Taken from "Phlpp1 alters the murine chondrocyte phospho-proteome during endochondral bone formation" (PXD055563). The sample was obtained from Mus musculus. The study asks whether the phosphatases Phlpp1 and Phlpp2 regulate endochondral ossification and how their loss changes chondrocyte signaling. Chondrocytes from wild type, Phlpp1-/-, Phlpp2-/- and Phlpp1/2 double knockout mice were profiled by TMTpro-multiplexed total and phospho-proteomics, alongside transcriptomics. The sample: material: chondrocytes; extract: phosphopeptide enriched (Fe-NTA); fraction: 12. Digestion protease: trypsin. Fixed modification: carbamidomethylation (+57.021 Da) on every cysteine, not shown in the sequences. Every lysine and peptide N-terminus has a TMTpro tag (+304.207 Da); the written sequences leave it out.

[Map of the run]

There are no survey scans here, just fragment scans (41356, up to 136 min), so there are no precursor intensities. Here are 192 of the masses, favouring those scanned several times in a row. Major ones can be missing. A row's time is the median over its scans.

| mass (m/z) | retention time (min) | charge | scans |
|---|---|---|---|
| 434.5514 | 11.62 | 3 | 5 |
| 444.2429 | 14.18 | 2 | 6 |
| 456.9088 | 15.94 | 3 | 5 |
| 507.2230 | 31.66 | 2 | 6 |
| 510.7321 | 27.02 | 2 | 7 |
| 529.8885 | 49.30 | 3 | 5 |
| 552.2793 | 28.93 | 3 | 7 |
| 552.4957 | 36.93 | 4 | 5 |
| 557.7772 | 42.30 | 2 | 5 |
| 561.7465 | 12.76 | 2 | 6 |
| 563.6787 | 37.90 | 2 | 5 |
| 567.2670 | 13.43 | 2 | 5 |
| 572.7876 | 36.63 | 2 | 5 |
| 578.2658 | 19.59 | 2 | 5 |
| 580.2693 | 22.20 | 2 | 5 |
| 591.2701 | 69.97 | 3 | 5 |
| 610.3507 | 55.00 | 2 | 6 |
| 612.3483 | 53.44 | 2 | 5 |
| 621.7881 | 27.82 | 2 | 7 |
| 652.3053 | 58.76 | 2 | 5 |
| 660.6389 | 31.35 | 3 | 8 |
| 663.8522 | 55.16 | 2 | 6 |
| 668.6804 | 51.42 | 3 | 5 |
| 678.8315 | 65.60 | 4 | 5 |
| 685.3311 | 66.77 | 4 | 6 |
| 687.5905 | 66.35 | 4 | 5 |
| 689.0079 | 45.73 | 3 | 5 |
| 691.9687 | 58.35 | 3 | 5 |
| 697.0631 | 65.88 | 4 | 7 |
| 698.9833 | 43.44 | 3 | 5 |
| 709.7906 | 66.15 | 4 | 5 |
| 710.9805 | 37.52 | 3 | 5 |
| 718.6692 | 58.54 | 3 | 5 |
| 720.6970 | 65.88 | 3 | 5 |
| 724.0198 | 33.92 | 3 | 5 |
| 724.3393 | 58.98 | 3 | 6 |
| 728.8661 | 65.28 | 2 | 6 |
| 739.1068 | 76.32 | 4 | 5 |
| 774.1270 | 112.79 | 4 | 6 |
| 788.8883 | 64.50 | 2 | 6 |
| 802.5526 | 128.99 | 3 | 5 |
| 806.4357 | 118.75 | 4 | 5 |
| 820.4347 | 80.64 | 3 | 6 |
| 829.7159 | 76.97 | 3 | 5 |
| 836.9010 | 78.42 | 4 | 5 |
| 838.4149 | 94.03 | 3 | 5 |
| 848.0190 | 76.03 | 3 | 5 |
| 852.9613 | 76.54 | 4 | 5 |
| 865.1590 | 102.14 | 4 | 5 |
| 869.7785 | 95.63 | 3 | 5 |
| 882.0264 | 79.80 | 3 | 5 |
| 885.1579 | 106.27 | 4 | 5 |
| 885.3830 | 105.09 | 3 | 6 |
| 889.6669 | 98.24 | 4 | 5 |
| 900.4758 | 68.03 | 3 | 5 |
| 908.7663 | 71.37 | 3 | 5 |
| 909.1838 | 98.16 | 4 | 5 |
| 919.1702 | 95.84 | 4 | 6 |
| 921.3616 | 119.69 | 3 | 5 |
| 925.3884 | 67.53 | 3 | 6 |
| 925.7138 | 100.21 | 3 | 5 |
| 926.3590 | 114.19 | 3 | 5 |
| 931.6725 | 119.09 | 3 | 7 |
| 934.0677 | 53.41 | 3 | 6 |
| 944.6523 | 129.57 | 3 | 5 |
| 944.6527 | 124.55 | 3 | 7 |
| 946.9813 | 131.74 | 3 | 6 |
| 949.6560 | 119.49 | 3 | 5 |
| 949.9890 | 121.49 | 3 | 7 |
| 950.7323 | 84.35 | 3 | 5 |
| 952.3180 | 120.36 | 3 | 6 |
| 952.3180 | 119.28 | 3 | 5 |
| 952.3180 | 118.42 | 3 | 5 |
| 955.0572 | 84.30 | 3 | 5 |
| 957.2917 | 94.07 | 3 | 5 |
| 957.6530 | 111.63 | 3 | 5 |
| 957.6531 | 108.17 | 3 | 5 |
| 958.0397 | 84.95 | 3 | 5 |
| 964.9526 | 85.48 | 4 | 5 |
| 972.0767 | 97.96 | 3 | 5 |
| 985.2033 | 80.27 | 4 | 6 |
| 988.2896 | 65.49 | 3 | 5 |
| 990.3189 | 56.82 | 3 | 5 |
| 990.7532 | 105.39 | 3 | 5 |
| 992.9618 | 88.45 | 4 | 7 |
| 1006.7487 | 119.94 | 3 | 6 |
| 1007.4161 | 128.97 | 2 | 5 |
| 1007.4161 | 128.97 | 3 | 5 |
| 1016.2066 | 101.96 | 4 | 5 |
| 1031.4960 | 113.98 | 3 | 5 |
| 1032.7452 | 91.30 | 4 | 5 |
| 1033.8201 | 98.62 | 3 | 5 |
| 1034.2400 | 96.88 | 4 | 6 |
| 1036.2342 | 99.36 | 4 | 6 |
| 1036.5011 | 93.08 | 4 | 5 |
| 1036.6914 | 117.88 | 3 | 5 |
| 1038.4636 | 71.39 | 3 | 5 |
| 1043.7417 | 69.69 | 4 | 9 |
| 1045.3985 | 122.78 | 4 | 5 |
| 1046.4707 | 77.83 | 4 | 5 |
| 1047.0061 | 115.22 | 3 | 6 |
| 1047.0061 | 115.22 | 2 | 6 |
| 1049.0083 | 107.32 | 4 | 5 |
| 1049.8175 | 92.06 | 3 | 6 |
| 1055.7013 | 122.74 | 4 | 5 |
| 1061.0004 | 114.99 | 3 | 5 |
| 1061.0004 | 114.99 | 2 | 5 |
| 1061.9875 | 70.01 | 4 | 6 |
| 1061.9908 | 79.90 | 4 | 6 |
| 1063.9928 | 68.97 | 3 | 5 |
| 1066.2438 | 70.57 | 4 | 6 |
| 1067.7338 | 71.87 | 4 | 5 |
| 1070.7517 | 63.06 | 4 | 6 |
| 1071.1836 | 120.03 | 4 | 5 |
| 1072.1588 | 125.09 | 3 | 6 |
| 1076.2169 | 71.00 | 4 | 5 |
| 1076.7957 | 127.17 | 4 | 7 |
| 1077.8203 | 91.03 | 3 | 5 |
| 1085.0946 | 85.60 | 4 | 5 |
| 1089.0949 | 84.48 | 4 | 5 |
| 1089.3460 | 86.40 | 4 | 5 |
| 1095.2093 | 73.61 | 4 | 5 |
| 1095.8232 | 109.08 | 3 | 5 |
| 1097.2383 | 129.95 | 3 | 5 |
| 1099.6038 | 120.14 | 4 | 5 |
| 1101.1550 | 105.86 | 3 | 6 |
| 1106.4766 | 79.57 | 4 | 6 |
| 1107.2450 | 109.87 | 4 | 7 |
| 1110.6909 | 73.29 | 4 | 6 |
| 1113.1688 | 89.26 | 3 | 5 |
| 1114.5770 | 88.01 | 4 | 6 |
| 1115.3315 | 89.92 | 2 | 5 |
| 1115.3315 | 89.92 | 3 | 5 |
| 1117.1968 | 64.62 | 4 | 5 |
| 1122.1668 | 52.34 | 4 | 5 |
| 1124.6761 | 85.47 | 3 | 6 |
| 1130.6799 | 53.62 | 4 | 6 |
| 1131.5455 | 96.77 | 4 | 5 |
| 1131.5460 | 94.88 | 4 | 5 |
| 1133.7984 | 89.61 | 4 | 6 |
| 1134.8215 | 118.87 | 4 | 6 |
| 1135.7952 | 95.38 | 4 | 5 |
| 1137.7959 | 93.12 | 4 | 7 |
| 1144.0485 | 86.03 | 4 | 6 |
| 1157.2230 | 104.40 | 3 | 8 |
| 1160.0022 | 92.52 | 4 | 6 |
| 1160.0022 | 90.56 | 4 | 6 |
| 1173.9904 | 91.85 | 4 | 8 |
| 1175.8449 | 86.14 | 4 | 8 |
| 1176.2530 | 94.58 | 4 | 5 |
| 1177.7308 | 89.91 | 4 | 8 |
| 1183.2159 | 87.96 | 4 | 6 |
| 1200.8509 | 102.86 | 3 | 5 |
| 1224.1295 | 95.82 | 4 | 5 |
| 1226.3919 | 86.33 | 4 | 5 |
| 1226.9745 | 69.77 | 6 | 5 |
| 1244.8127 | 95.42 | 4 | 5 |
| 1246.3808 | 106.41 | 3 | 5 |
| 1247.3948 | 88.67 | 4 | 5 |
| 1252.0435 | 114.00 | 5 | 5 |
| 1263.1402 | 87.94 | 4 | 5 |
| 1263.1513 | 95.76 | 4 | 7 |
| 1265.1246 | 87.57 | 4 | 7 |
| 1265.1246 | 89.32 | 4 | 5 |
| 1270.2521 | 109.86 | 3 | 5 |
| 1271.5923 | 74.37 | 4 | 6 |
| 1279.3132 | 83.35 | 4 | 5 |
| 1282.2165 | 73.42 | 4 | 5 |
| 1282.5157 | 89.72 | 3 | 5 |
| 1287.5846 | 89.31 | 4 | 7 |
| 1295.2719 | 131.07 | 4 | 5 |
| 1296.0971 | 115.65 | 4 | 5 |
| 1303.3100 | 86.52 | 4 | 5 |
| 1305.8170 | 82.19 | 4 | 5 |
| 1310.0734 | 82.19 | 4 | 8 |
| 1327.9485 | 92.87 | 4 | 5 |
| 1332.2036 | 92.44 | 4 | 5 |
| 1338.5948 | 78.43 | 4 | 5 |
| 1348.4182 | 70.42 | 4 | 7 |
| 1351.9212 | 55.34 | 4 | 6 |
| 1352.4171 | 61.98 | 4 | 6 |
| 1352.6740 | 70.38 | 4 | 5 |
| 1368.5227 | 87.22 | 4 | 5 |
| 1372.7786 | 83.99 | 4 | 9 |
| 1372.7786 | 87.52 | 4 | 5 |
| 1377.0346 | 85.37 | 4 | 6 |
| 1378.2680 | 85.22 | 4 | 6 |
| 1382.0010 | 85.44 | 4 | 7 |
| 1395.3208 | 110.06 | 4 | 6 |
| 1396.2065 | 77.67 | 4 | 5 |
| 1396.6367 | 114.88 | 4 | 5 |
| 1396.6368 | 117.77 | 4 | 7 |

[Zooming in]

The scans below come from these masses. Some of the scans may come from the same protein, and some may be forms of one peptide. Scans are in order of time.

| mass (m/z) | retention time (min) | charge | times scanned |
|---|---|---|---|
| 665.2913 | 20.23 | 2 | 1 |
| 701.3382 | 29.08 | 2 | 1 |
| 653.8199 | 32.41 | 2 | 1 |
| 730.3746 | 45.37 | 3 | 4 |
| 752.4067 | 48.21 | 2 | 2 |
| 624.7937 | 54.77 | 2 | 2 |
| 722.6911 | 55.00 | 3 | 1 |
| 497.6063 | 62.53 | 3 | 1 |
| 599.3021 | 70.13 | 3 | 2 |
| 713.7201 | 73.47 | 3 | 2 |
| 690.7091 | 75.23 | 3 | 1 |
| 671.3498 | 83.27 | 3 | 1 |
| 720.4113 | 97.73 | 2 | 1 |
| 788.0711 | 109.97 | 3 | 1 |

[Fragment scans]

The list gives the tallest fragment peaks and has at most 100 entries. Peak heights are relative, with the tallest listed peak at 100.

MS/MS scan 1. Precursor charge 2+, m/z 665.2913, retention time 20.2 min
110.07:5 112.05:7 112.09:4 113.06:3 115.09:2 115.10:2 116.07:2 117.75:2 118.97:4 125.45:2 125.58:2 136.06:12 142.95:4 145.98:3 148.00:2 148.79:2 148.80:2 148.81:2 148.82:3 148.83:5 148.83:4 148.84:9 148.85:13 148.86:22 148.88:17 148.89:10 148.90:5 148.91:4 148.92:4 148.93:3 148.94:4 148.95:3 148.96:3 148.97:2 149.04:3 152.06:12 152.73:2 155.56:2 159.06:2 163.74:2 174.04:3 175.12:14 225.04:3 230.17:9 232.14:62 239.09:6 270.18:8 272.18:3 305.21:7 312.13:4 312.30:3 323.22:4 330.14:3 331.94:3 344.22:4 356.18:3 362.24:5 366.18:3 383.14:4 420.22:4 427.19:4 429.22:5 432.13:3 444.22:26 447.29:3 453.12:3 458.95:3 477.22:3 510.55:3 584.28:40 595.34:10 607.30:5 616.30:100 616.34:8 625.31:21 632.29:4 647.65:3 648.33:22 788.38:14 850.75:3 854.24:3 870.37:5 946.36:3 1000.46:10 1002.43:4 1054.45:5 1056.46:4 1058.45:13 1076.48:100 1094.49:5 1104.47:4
Proposed sequence: GNGDAS[+79.9663]PDGR
Estimated probability: 99%
Source protein: Krueppel-like factor 6 (Klf6, O08584)
Peak identities:
616.30 precursor-H3PO4²⁺
232.14 y2
584.28 y6-H3PO4
444.22 y4
648.33 b4
788.38 b6-H3PO4
175.12 y1
1000.46 b8-H3PO4
305.21 tag ion
362.24 b1
870.37 y9-H3PO4
112.09 imm(R-NH3)
427.19 y4-NH3
330.14 y3-NH3

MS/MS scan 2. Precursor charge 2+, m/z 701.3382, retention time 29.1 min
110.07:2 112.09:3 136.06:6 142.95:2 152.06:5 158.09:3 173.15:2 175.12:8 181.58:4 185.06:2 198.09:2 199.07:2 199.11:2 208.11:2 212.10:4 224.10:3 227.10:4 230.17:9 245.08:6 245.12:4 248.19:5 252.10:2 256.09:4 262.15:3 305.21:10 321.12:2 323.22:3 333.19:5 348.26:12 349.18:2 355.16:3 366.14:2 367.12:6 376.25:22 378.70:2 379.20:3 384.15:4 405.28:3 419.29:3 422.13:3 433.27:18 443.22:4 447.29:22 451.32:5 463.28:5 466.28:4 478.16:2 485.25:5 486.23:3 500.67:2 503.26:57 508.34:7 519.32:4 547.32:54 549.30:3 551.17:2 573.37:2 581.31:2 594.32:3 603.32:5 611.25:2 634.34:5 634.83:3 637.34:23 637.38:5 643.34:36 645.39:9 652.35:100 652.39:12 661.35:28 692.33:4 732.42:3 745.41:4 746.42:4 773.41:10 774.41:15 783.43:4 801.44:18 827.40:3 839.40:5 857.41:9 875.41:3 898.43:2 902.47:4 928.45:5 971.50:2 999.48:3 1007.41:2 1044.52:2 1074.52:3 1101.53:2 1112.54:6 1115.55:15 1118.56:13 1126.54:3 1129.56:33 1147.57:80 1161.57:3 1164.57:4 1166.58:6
Proposed sequence: AAPTSS[+79.9663]PGSSR
Estimated probability: 98%
Source protein: DNA mismatch repair protein Mlh1 (Mlh1, Q9JK91)
Peak identities:
652.35 precursor-H3PO4²⁺
503.26 y5
376.25 b1
447.29 b2
801.44 b6-H3PO4
348.26 a1
305.21 tag ion
857.41 y9-H3PO4
645.39 b4
175.12 y1
928.45 y10-H3PO4
485.25 y5-H2O
692.33 precursor-H2O²⁺
245.12 y2-NH3
158.09 y1-NH3
486.23 y5-NH3
262.15 y2
112.09 imm(R-NH3)
419.29 a2
732.42 b5
349.18 y3

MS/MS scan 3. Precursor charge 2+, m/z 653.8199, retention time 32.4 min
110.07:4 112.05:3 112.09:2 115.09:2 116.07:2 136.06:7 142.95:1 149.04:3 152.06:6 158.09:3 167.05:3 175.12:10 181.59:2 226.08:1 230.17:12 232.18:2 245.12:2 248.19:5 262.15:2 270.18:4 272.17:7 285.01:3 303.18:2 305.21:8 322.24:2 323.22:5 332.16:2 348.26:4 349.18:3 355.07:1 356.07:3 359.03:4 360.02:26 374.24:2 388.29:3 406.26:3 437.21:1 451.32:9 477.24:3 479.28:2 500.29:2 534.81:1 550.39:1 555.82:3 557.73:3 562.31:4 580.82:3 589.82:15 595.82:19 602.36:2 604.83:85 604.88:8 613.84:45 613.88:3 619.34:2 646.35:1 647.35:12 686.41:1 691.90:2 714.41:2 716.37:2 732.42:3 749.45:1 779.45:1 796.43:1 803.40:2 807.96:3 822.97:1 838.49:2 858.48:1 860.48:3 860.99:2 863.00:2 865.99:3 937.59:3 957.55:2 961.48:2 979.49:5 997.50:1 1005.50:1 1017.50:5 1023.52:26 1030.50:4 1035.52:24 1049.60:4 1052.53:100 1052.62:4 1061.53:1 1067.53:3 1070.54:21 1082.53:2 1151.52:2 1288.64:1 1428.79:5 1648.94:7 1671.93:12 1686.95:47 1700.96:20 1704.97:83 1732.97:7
Proposed sequence: TSS[+79.9663]GLQSSR
Estimated probability: 75%
Not ruled out: TS[+79.9663]SGLQSSR (20%)
Source protein: CREB-regulated transcription coactivator 3 (Crtc3, Q91X84)
Peak identities (first sequence):
604.83 precursor-H3PO4²⁺
647.35 y6
175.12 y1
305.21 tag ion
562.31 b3-H3PO4
349.18 y3
477.24 y4
158.09 y1-NH3
406.26 b1
732.42 b5-H3PO4
860.48 b6-H3PO4
803.40 y8-H3PO4
619.34 b4-H3PO4
112.09 imm(R-NH3)
245.12 y2-NH3
716.37 y7-H3PO4
332.16 y3-NH3
262.15 y2

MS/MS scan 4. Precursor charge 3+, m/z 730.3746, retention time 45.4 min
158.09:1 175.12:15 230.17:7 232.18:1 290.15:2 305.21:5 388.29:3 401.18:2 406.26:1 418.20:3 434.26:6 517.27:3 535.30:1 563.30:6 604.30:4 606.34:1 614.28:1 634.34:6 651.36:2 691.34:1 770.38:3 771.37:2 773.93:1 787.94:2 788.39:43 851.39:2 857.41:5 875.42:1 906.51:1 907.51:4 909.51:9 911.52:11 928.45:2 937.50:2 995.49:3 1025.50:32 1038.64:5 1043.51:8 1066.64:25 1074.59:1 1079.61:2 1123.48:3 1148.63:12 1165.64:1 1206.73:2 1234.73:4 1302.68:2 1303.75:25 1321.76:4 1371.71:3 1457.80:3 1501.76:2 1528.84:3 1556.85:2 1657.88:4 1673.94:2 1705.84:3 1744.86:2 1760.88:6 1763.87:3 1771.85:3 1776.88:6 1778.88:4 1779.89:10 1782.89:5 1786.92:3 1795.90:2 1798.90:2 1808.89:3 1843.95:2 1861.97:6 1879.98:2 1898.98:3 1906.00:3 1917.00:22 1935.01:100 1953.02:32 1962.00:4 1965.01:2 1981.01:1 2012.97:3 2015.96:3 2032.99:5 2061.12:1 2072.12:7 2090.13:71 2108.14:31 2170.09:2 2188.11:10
Proposed sequence: EEAKPAS[+79.9663]PSSVQDR
Estimated probability: 99%
Source protein: Transport and Golgi organization protein 1 homolog (Mia3, Q8BI84)
Peak identities:
788.39 y7
1025.50 y10-H3PO4
1066.64 b4
1303.75 b7-H3PO4
175.12 y1
563.30 b2
434.26 b1
634.34 b3
1038.64 a4
305.21 tag ion
857.41 y8-H3PO4
1234.73 b6
1657.88 y13-H3PO4
604.30 y5
770.38 y7-H2O
1528.84 y12-H3PO4
1457.80 y11-H3PO4
1123.48 y10
517.27 y4
418.20 y3
1673.94 b11-H3PO4
928.45 y9-H3PO4
1206.73 a6
771.37 y7-NH3
290.15 y2
787.94 b10-H3PO4²⁺
401.18 y3-NH3
606.34 a3
691.34 y6
614.28 internal PSSVQD
535.30 a2
406.26 a1
158.09 y1-NH3

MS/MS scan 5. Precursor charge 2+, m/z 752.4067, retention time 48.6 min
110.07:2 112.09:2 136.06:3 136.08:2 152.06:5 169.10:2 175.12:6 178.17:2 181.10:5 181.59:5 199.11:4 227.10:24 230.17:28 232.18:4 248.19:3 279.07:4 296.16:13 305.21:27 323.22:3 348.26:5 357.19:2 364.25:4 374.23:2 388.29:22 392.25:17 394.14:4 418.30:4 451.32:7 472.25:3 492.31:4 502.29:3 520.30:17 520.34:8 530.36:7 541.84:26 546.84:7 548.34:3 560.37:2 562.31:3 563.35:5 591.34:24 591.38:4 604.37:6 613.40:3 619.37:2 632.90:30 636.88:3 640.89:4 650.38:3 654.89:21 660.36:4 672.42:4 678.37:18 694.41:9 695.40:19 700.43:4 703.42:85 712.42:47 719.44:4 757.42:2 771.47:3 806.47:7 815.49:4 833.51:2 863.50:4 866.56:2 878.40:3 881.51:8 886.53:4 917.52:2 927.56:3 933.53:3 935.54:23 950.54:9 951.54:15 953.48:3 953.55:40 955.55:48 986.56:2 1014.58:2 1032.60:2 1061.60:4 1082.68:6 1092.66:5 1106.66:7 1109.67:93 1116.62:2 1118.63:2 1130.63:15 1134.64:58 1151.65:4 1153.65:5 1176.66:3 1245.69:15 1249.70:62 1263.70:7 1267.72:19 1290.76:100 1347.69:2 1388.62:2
Proposed sequence: SQASKPT[+79.9663]P
Estimated probability: 99%
Source protein: Transport and Golgi organization protein 1 homolog (Mia3, Q8BI84)
Peak identities:
1290.76 b7-H3PO4
703.42 precursor-H3PO4²⁺
305.21 tag ion
591.34 b3
678.37 b4
392.25 b1
520.30 b2
296.16 y3-H3PO4
546.84 b5-H2O²⁺
604.37 b6²⁺
1092.66 b5-H2O
563.35 a3
886.53 y6-H3PO4
394.14 y3
719.44 internal QASK
492.31 a2
199.11 y2-H3PO4
815.49 y5-H3PO4
660.36 b4-H2O
364.25 a1
279.07 y2-H2O
591.38 internal ASK
502.29 b2-H2O
650.38 a4
1014.58 y7-H3PO4

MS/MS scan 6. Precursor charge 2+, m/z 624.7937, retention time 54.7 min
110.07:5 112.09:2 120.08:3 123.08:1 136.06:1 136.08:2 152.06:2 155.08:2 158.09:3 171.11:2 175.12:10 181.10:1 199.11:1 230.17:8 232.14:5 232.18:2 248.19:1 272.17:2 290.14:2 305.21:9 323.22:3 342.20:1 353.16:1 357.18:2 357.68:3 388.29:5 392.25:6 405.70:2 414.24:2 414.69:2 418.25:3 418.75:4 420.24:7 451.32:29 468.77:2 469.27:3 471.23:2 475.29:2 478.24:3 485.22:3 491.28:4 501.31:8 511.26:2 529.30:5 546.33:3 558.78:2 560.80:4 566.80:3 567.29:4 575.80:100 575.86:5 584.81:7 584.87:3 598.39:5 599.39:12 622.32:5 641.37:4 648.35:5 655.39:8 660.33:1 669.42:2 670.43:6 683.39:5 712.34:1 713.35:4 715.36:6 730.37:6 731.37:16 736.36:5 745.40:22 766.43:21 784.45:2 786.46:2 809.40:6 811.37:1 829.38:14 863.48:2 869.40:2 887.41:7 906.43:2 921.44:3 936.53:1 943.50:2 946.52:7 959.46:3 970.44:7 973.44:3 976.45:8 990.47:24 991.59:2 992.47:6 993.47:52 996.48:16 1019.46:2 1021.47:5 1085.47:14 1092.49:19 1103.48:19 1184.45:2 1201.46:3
Proposed sequence: no reliable match

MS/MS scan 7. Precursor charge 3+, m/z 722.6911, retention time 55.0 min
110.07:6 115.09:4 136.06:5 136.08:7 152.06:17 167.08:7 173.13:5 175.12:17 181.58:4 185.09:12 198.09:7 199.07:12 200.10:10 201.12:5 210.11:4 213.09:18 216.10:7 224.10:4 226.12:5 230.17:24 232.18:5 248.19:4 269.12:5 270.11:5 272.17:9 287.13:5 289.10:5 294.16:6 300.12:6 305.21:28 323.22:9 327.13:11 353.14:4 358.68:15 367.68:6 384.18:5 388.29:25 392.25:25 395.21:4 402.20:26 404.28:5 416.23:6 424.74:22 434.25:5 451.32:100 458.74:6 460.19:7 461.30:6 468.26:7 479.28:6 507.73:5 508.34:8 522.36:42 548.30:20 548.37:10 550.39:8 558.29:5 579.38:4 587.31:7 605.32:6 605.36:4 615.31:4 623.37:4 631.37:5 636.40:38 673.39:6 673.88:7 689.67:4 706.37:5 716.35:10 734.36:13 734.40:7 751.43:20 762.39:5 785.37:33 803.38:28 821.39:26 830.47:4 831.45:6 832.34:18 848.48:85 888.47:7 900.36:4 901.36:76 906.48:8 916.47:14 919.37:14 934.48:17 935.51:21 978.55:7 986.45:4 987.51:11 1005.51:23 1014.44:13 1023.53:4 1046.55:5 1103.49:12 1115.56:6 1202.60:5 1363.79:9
Proposed sequence: SSS[+79.9663]GESLAQSPDNAK
Estimated probability: 95%
Source protein: Isoform 2 of Serine-rich coiled-coil domain-containing protein 2 (Ccser2, Q3UHI0-2) (or a close relative)
Peak identities:
451.32 y1
848.48 y5
901.36 b6-H2O
522.36 y2
636.40 y3
305.21 tag ion
821.39 b6-H3PO4
392.25 b1
1005.51 b8-H3PO4
424.74 y5²⁺
935.51 y6
548.30 b3-H3PO4
751.43 y4
832.34 b5
213.09 internal PD
934.48 b7-H3PO4
919.37 b6
1014.44 b7-H2O
734.36 b5-H3PO4
1103.49 b8
185.09 internal SP
327.13 internal PDN
200.10 internal AQ
167.08 internal SP-H2O
468.26 y6²⁺
734.40 y4-NH3
216.10 internal QS
198.09 internal QS-H2O
605.32 b4-H3PO4
831.45 y5-NH3
479.28 b2
416.23 y5-NH3²⁺
300.12 internal SPD
201.12 internal SL
1046.55 y7-NH3
269.12 internal AQS-H2O
384.18 internal AQSP
287.13 internal AQS
173.13 internal SL-CO
830.47 y5-H2O

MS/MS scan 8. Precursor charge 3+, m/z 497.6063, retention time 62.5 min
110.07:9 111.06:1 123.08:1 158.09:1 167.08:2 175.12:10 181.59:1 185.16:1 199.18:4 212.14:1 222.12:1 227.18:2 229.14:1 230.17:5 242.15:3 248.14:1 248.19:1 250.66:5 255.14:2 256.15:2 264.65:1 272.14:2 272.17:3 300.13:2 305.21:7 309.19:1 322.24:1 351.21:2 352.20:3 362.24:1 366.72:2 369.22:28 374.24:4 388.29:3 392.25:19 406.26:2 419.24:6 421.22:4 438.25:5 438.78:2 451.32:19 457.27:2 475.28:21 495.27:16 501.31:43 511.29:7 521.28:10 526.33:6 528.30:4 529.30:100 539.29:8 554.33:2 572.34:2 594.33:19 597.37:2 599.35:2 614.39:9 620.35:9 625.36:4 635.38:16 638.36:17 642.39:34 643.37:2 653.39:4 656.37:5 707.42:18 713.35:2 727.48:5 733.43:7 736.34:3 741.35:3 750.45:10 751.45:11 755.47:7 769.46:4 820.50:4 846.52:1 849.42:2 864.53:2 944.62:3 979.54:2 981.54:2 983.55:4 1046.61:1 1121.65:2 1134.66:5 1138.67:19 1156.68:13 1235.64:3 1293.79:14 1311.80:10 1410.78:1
Proposed sequence: SHLIVTS[+79.9663]PPR
Estimated probability: 98%
Source protein: Zinc finger protein 395 (Zfp395, E9Q5N9)
Peak identities:
529.30 b2
501.31 a2
642.39 b3
369.22 y3
392.25 b1
638.36 y6-H3PO4
751.45 y7-H3PO4
175.12 y1
110.07 imm(H)
614.39 a3
539.29 y5-H3PO4
511.29 b2-H2O
755.47 b4
305.21 tag ion
727.48 a4
438.25 y4-H3PO4
199.18 internal LI-CO
352.20 y3-NH3
736.34 y6
272.17 y2
351.21 y3-H2O
849.42 y7
256.15 b2-H2O²⁺
255.14 y2-NH3
1121.65 b8-H3PO4
227.18 internal LI
864.53 y8-H3PO4
158.09 y1-NH3

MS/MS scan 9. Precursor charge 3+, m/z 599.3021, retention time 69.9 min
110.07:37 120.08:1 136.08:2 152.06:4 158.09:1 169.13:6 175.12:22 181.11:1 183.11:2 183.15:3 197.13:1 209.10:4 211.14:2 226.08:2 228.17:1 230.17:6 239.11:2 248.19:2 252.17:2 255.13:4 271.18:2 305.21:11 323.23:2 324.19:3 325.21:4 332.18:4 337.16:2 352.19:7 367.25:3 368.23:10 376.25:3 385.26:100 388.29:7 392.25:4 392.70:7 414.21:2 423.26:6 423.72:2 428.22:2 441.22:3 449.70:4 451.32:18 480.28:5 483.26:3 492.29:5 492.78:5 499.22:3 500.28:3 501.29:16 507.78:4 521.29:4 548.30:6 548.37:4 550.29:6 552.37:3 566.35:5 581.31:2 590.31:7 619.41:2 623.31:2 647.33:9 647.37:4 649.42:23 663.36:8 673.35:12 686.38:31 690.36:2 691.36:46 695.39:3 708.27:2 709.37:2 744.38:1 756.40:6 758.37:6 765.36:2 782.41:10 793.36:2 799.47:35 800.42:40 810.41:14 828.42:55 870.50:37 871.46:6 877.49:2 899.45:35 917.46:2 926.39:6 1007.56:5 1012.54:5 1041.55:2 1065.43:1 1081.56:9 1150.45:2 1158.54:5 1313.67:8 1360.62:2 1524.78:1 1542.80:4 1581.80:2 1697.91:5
Proposed sequence: SES[+79.9663]THAISVDPLR
Estimated probability: 90%
Not ruled out: SEST[+79.9663]HAISVDPLR (10%)
Source protein: Rho guanine nucleotide exchange factor TIAM2 (Tiam2, Q6ZPF3)
Peak identities (first sequence):
385.26 y3
828.42 b5-H3PO4
691.36 b4-H3PO4
110.07 imm(H)
870.50 y8
899.45 b6-H3PO4
799.47 y7
686.38 y6
175.12 y1
305.21 tag ion
368.23 y3-NH3
1313.67 b10-H3PO4
590.31 b3-H3PO4
926.39 b5
550.29 b8-H3PO4²⁺
1012.54 b7-H3PO4
1007.56 y9
521.29 b2
209.10 internal HA
392.25 b1
483.26 y4-NH3
367.25 y3-H2O
499.22 b6²⁺
183.15 internal PL-CO
500.28 y4
271.18 y2-NH3
211.14 internal PL
239.11 internal TH
158.09 y1-NH3
181.11 internal HA-CO

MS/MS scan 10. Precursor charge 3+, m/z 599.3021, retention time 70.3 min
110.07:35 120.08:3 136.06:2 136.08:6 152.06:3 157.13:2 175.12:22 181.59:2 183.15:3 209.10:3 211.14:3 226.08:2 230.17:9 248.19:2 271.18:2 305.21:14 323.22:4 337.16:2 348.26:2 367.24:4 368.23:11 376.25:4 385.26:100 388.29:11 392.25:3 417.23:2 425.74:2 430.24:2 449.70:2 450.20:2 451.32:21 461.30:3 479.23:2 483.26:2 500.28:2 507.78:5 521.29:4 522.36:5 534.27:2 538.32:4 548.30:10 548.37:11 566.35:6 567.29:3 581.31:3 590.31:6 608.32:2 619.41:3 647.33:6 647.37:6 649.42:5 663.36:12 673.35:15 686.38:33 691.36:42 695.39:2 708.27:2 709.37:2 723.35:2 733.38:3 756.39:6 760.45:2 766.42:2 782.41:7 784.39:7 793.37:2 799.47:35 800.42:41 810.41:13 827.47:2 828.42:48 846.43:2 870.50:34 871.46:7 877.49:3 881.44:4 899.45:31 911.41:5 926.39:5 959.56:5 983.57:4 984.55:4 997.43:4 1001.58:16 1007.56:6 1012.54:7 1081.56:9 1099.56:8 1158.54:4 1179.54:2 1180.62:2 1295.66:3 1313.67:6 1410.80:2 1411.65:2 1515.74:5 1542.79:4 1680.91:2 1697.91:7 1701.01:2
The same precursor as scan 9 and at about the same time. A modification may sit on another residue here, which would move the fragments between the two sites. Shared peaks include scan 9's b5, y1, y3, y4, y6, y7, y8 and y9.
Proposed sequence: SEST[+79.9663]HAISVDPLR
Estimated probability: 75%
Not ruled out: SES[+79.9663]THAISVDPLR (20%)
Source protein: Rho guanine nucleotide exchange factor TIAM2 (Tiam2, Q6ZPF3)
Peak identities (first sequence):
385.26 y3
828.42 b5-H3PO4
691.36 b4-H3PO4
799.47 y7
110.07 imm(H)
870.50 y8
686.38 y6
899.45 b6-H3PO4
175.12 y1
305.21 tag ion
368.23 y3-NH3
1099.56 b8-H3PO4
1012.54 b7-H3PO4
590.31 b3-H2O
1007.56 y9
1313.67 b10-H3PO4
926.39 b5
367.24 y3-H2O
521.29 b2
997.43 b6
183.15 internal PL-CO
209.10 internal HA
392.25 b1
211.14 internal PL
483.26 y4-NH3
1179.54 b8-H2O
500.28 y4
271.18 y2-NH3
608.32 b3

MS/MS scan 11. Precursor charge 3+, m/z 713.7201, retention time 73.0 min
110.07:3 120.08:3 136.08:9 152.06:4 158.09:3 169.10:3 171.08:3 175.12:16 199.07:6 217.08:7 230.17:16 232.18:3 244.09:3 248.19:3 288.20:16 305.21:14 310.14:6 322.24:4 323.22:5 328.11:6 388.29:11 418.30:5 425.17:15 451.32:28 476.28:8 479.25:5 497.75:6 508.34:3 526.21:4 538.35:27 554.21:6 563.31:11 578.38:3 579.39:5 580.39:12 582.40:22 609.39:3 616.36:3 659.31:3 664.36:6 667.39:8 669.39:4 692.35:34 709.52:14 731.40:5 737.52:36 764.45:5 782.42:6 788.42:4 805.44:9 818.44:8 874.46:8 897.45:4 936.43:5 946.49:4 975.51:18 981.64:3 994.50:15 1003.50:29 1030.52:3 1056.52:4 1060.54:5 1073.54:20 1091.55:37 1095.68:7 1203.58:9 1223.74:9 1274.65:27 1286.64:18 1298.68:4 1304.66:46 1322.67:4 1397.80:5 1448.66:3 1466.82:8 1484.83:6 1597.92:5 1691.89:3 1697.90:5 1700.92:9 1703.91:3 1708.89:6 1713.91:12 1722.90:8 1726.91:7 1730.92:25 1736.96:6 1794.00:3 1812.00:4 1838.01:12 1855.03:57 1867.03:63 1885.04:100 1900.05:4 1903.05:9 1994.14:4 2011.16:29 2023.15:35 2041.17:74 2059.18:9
Proposed sequence: KPFNQSSSLSS[+79.9663]LR
Estimated probability: 60%
Not ruled out: KPFNQSSSLS[+79.9663]SLR (35%)
Source protein: Rho guanine nucleotide exchange factor TIAM2 (Tiam2, Q6ZPF3)
Peak identities (first sequence):
1304.66 y12-H3PO4
737.52 b1
288.20 y2
175.12 y1
709.52 a1
305.21 tag ion
1223.74 b5
1466.82 b8-H2O
818.44 y8-H3PO4
1095.68 b4
1484.83 b8
1397.80 b7
1060.54 y10-H3PO4
731.40 y7-H3PO4
1597.92 b9
946.49 y9-H3PO4
981.64 b3
158.09 y1-NH3
120.08 imm(F)

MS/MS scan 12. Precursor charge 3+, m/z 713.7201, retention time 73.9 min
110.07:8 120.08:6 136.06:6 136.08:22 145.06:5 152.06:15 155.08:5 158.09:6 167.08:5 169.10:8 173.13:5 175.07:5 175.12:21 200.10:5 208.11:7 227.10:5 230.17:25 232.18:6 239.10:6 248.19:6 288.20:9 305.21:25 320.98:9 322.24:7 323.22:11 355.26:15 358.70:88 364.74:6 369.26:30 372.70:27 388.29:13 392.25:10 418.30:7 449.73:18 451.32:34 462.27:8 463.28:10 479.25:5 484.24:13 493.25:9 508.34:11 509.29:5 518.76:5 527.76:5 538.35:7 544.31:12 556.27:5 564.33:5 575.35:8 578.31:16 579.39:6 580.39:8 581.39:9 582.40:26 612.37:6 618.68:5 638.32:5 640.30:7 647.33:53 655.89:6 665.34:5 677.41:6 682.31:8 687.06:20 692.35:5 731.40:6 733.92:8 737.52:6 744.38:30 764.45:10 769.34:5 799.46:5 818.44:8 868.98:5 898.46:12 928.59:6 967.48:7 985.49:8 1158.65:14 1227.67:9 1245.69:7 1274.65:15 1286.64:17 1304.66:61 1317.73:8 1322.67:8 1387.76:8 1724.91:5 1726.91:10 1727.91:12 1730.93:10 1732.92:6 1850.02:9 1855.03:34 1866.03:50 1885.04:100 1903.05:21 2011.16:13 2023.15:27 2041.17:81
Proposed sequence: KPFNQSSS[+79.9663]LSSLR
Estimated probability: 50%
Not ruled out: KPFNQSS[+79.9663]SLSSLR (35%)
Source protein: Rho guanine nucleotide exchange factor TIAM2 (Tiam2, Q6ZPF3)
Peak identities (first sequence):
1304.66 y12-H3PO4
369.26 b1²⁺
305.21 tag ion
175.12 y1
288.20 y2
818.44 y8-H3PO4
462.27 y4
575.35 y5
733.92 b8-H3PO4²⁺
120.08 imm(F)
731.40 y7-H3PO4
737.52 b1
158.09 y1-NH3
612.37 b5²⁺
655.89 b6²⁺

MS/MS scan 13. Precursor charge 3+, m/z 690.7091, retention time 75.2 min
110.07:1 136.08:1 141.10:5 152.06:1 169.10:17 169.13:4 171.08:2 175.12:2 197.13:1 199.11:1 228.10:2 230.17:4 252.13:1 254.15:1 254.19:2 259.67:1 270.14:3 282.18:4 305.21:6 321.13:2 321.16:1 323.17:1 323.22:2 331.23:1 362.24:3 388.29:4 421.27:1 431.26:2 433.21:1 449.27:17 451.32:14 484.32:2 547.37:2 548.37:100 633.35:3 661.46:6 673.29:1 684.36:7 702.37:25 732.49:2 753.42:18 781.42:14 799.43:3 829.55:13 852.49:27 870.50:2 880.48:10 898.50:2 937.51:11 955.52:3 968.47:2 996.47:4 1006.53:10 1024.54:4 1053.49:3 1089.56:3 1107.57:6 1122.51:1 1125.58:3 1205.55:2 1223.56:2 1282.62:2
Proposed sequence: GSPSS[+79.9663]PVGSTPAIPK
Estimated probability: 98%
Source protein: Zinc finger protein 532 (Znf532, Q6NXK2)
Peak identities:
548.37 y2
702.37 b5-H3PO4
449.27 b2
169.10 internal PA
451.32 y1
829.55 y5
661.46 y3
305.21 tag ion
141.10 internal PA-CO
996.47 b7
282.18 internal PAI
169.13 internal PV-CO
799.43 b6-H3PO4
270.14 internal TPA
955.52 b8-H3PO4
1053.49 b8
633.35 b4
362.24 b1
431.26 b2-H2O
1223.56 b10-H2O
968.47 a7
898.50 b7-H3PO4
732.49 y4
199.11 internal TP
1122.51 b9-H2O
197.13 internal PV
331.23 y3²⁺
252.13 internal TPA-H2O
421.27 a2
254.15 internal PVG

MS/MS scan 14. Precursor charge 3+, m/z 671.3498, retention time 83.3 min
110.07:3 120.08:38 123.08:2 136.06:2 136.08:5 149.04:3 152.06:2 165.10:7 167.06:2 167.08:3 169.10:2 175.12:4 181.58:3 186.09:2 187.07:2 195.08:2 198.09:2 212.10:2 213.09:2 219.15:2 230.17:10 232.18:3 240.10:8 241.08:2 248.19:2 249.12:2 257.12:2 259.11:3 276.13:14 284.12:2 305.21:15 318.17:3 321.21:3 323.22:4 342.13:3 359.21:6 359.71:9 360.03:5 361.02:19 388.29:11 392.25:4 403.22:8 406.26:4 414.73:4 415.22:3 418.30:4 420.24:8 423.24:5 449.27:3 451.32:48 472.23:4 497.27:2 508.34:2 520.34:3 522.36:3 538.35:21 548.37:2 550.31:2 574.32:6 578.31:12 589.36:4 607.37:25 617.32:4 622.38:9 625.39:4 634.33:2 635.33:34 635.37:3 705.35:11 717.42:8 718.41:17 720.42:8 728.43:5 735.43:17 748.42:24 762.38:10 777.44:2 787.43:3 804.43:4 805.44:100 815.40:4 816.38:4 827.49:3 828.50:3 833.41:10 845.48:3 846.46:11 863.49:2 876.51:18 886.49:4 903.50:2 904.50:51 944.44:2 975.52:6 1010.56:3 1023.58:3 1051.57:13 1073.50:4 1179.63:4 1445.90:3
Proposed sequence: SGEGLGVFQQS[+79.9663]SK
Estimated probability: 95%
Source protein: Solute carrier family 15 member 4 (Slc15a4, Q91W98)
Peak identities:
805.44 b6
904.50 b7
451.32 y1
120.08 imm(F)
635.33 b4
607.37 y3-H3PO4
748.42 b5
538.35 y2
876.51 a7
735.43 y4-H3PO4
305.21 tag ion
276.13 internal FQ
1051.57 b8
578.31 b3
705.35 y3
833.41 y4
720.42 a5
886.49 b7-H2O
472.23 y5-H2O²⁺
617.32 b4-H2O
392.25 b1
1179.63 b9
815.40 y4-H2O
816.38 y4-NH3
1010.56 y6-H3PO4
1023.58 a8
449.27 b2
787.43 b6-H2O
520.34 y2-H2O
863.49 y5-H3PO4
944.44 y5-NH3
257.12 internal QQ
550.31 a3
777.44 a6
187.07 internal GE

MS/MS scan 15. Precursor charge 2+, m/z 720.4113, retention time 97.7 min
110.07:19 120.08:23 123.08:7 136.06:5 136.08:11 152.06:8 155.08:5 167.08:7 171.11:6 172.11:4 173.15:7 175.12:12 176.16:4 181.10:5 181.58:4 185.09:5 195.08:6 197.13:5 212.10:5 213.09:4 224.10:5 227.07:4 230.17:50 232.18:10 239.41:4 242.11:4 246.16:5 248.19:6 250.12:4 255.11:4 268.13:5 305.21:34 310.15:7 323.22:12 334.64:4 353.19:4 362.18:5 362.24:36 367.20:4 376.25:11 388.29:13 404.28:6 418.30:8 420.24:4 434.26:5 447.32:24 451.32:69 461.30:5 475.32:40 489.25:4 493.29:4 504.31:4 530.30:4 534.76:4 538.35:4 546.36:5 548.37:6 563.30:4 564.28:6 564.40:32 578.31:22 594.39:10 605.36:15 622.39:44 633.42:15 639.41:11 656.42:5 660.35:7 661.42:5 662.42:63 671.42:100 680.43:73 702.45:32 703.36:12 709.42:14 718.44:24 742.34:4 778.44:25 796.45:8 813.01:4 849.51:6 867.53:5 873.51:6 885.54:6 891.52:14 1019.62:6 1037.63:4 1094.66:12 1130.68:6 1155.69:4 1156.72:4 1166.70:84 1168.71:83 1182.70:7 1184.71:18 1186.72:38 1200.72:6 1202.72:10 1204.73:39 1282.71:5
Proposed sequence: GIFSS[+79.9663]LK
Estimated probability: 85%
Source protein: Rho guanine nucleotide exchange factor TIAM2 (Tiam2, Q6ZPF3)
Peak identities:
671.42 precursor-H3PO4²⁺
451.32 y1
622.39 b3
475.32 b2
362.24 b1
305.21 tag ion
564.40 y2
778.44 b5-H3PO4
447.32 a2
120.08 imm(F)
633.42 y3-H3PO4
891.52 b6-H3PO4
709.42 b4
594.39 a3
867.53 y5-H3PO4

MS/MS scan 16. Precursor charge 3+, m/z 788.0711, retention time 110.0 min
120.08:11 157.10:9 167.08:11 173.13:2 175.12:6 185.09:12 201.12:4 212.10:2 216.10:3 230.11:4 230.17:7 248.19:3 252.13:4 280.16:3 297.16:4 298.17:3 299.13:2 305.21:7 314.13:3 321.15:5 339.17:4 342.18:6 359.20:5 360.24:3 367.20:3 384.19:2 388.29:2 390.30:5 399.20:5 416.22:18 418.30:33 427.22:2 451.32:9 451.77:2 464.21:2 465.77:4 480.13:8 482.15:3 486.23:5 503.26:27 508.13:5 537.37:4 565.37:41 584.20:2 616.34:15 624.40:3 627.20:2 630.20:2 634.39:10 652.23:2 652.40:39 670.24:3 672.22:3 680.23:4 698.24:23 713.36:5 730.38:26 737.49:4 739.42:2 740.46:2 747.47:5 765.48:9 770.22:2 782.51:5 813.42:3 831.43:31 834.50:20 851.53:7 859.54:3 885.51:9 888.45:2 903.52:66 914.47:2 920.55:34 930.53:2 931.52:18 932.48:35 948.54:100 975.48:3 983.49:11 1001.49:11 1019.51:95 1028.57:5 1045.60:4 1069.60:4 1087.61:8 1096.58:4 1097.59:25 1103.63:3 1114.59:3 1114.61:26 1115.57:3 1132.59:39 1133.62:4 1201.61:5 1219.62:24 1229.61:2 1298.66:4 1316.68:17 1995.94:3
Proposed sequence: LFSLS[+79.9663]NPSLSTTNLSGPSR
Estimated probability: 99%
Source protein: CREB-regulated transcription coactivator 3 (Crtc3, Q91X84)
Peak identities:
948.54 b6-H3PO4
1019.51 y10
565.37 b2
1132.59 y11
652.40 b3
932.48 b5
418.30 b1
831.43 y8
503.26 y5
730.38 y7
1219.62 y12
834.50 b5-H3PO4
416.22 y4
1316.68 y13
616.34 y6
185.09 internal PS
120.08 imm(F)
1001.49 y10-H2O
167.08 internal PS-H2O
634.39 b3-H2O
765.48 b4
157.10 internal PS-CO
305.21 tag ion
175.12 y1
342.18 y3-NH3
713.36 y7-NH3
359.20 y3
399.20 y4-NH3
486.23 y5-NH3
390.30 a1
747.47 b4-H2O
1201.61 y12-H2O
1298.66 y13-H2O
252.13 y5²⁺
1045.60 b7-H3PO4
537.37 a2
201.12 internal SL
737.49 a4
216.10 internal TN
624.40 a3
813.42 y8-H2O
1115.57 y11-NH3
1114.59 y11-H2O
212.10 internal NP
173.13 internal SL-CO
299.13 internal NPS
914.47 b5-H2O

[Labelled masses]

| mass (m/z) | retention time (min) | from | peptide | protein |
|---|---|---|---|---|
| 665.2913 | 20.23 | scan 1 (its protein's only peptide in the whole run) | GNGDAS[+79.9663]PDGR | Klf6 (rests on one peptide) |
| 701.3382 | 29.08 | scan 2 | AAPTSS[+79.9663]PGSSR | Mlh1 |
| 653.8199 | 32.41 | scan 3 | TSS[+79.9663]GLQSSR (site uncertain) | Crtc3 |
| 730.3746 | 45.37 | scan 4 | EEAKPAS[+79.9663]PSSVQDR | Mia3 |
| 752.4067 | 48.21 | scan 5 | SQASKPT[+79.9663]P | Mia3 |
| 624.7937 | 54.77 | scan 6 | unlabelled | - |
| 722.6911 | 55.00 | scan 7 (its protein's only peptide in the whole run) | SSS[+79.9663]GESLAQSPDNAK | Ccser2 (or a close relative) (rests on one peptide) |
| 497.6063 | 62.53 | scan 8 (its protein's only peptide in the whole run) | SHLIVTS[+79.9663]PPR | Zfp395 (rests on one peptide) |
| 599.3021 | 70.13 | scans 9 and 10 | SES[+79.9663]THAISVDPLR (site uncertain) | Tiam2 |
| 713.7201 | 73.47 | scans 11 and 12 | KPFNQSSSLSS[+79.9663]LR (site uncertain) | Tiam2 |
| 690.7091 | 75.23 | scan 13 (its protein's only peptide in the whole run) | GSPSS[+79.9663]PVGSTPAIPK | Znf532 (rests on one peptide) |
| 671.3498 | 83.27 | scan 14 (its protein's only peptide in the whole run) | SGEGLGVFQQS[+79.9663]SK | Slc15a4 (rests on one peptide) |
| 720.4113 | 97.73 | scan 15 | GIFSS[+79.9663]LK | Tiam2 |
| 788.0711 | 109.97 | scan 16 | LFSLS[+79.9663]NPSLSTTNLSGPSR | Crtc3 |

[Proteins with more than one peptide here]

- Scans 3 and 16: 2 peptides of CREB-regulated transcription coactivator 3 (Crtc3, Q91X84). These scans cover residues 320-328 and 366-384 of its 619 residues.
- Scans 4 and 5: 2 peptides of Transport and Golgi organization protein 1 homolog (Mia3, Q8BI84). These scans cover residues 1909-1930 of its 1930 residues.
- Scans 9, 10, 11, 12 and 15: 3 peptides of Rho guanine nucleotide exchange factor TIAM2 (Tiam2, Q6ZPF3). These scans cover residues 285-297, 441-453 and 761-767 of its 1715 residues.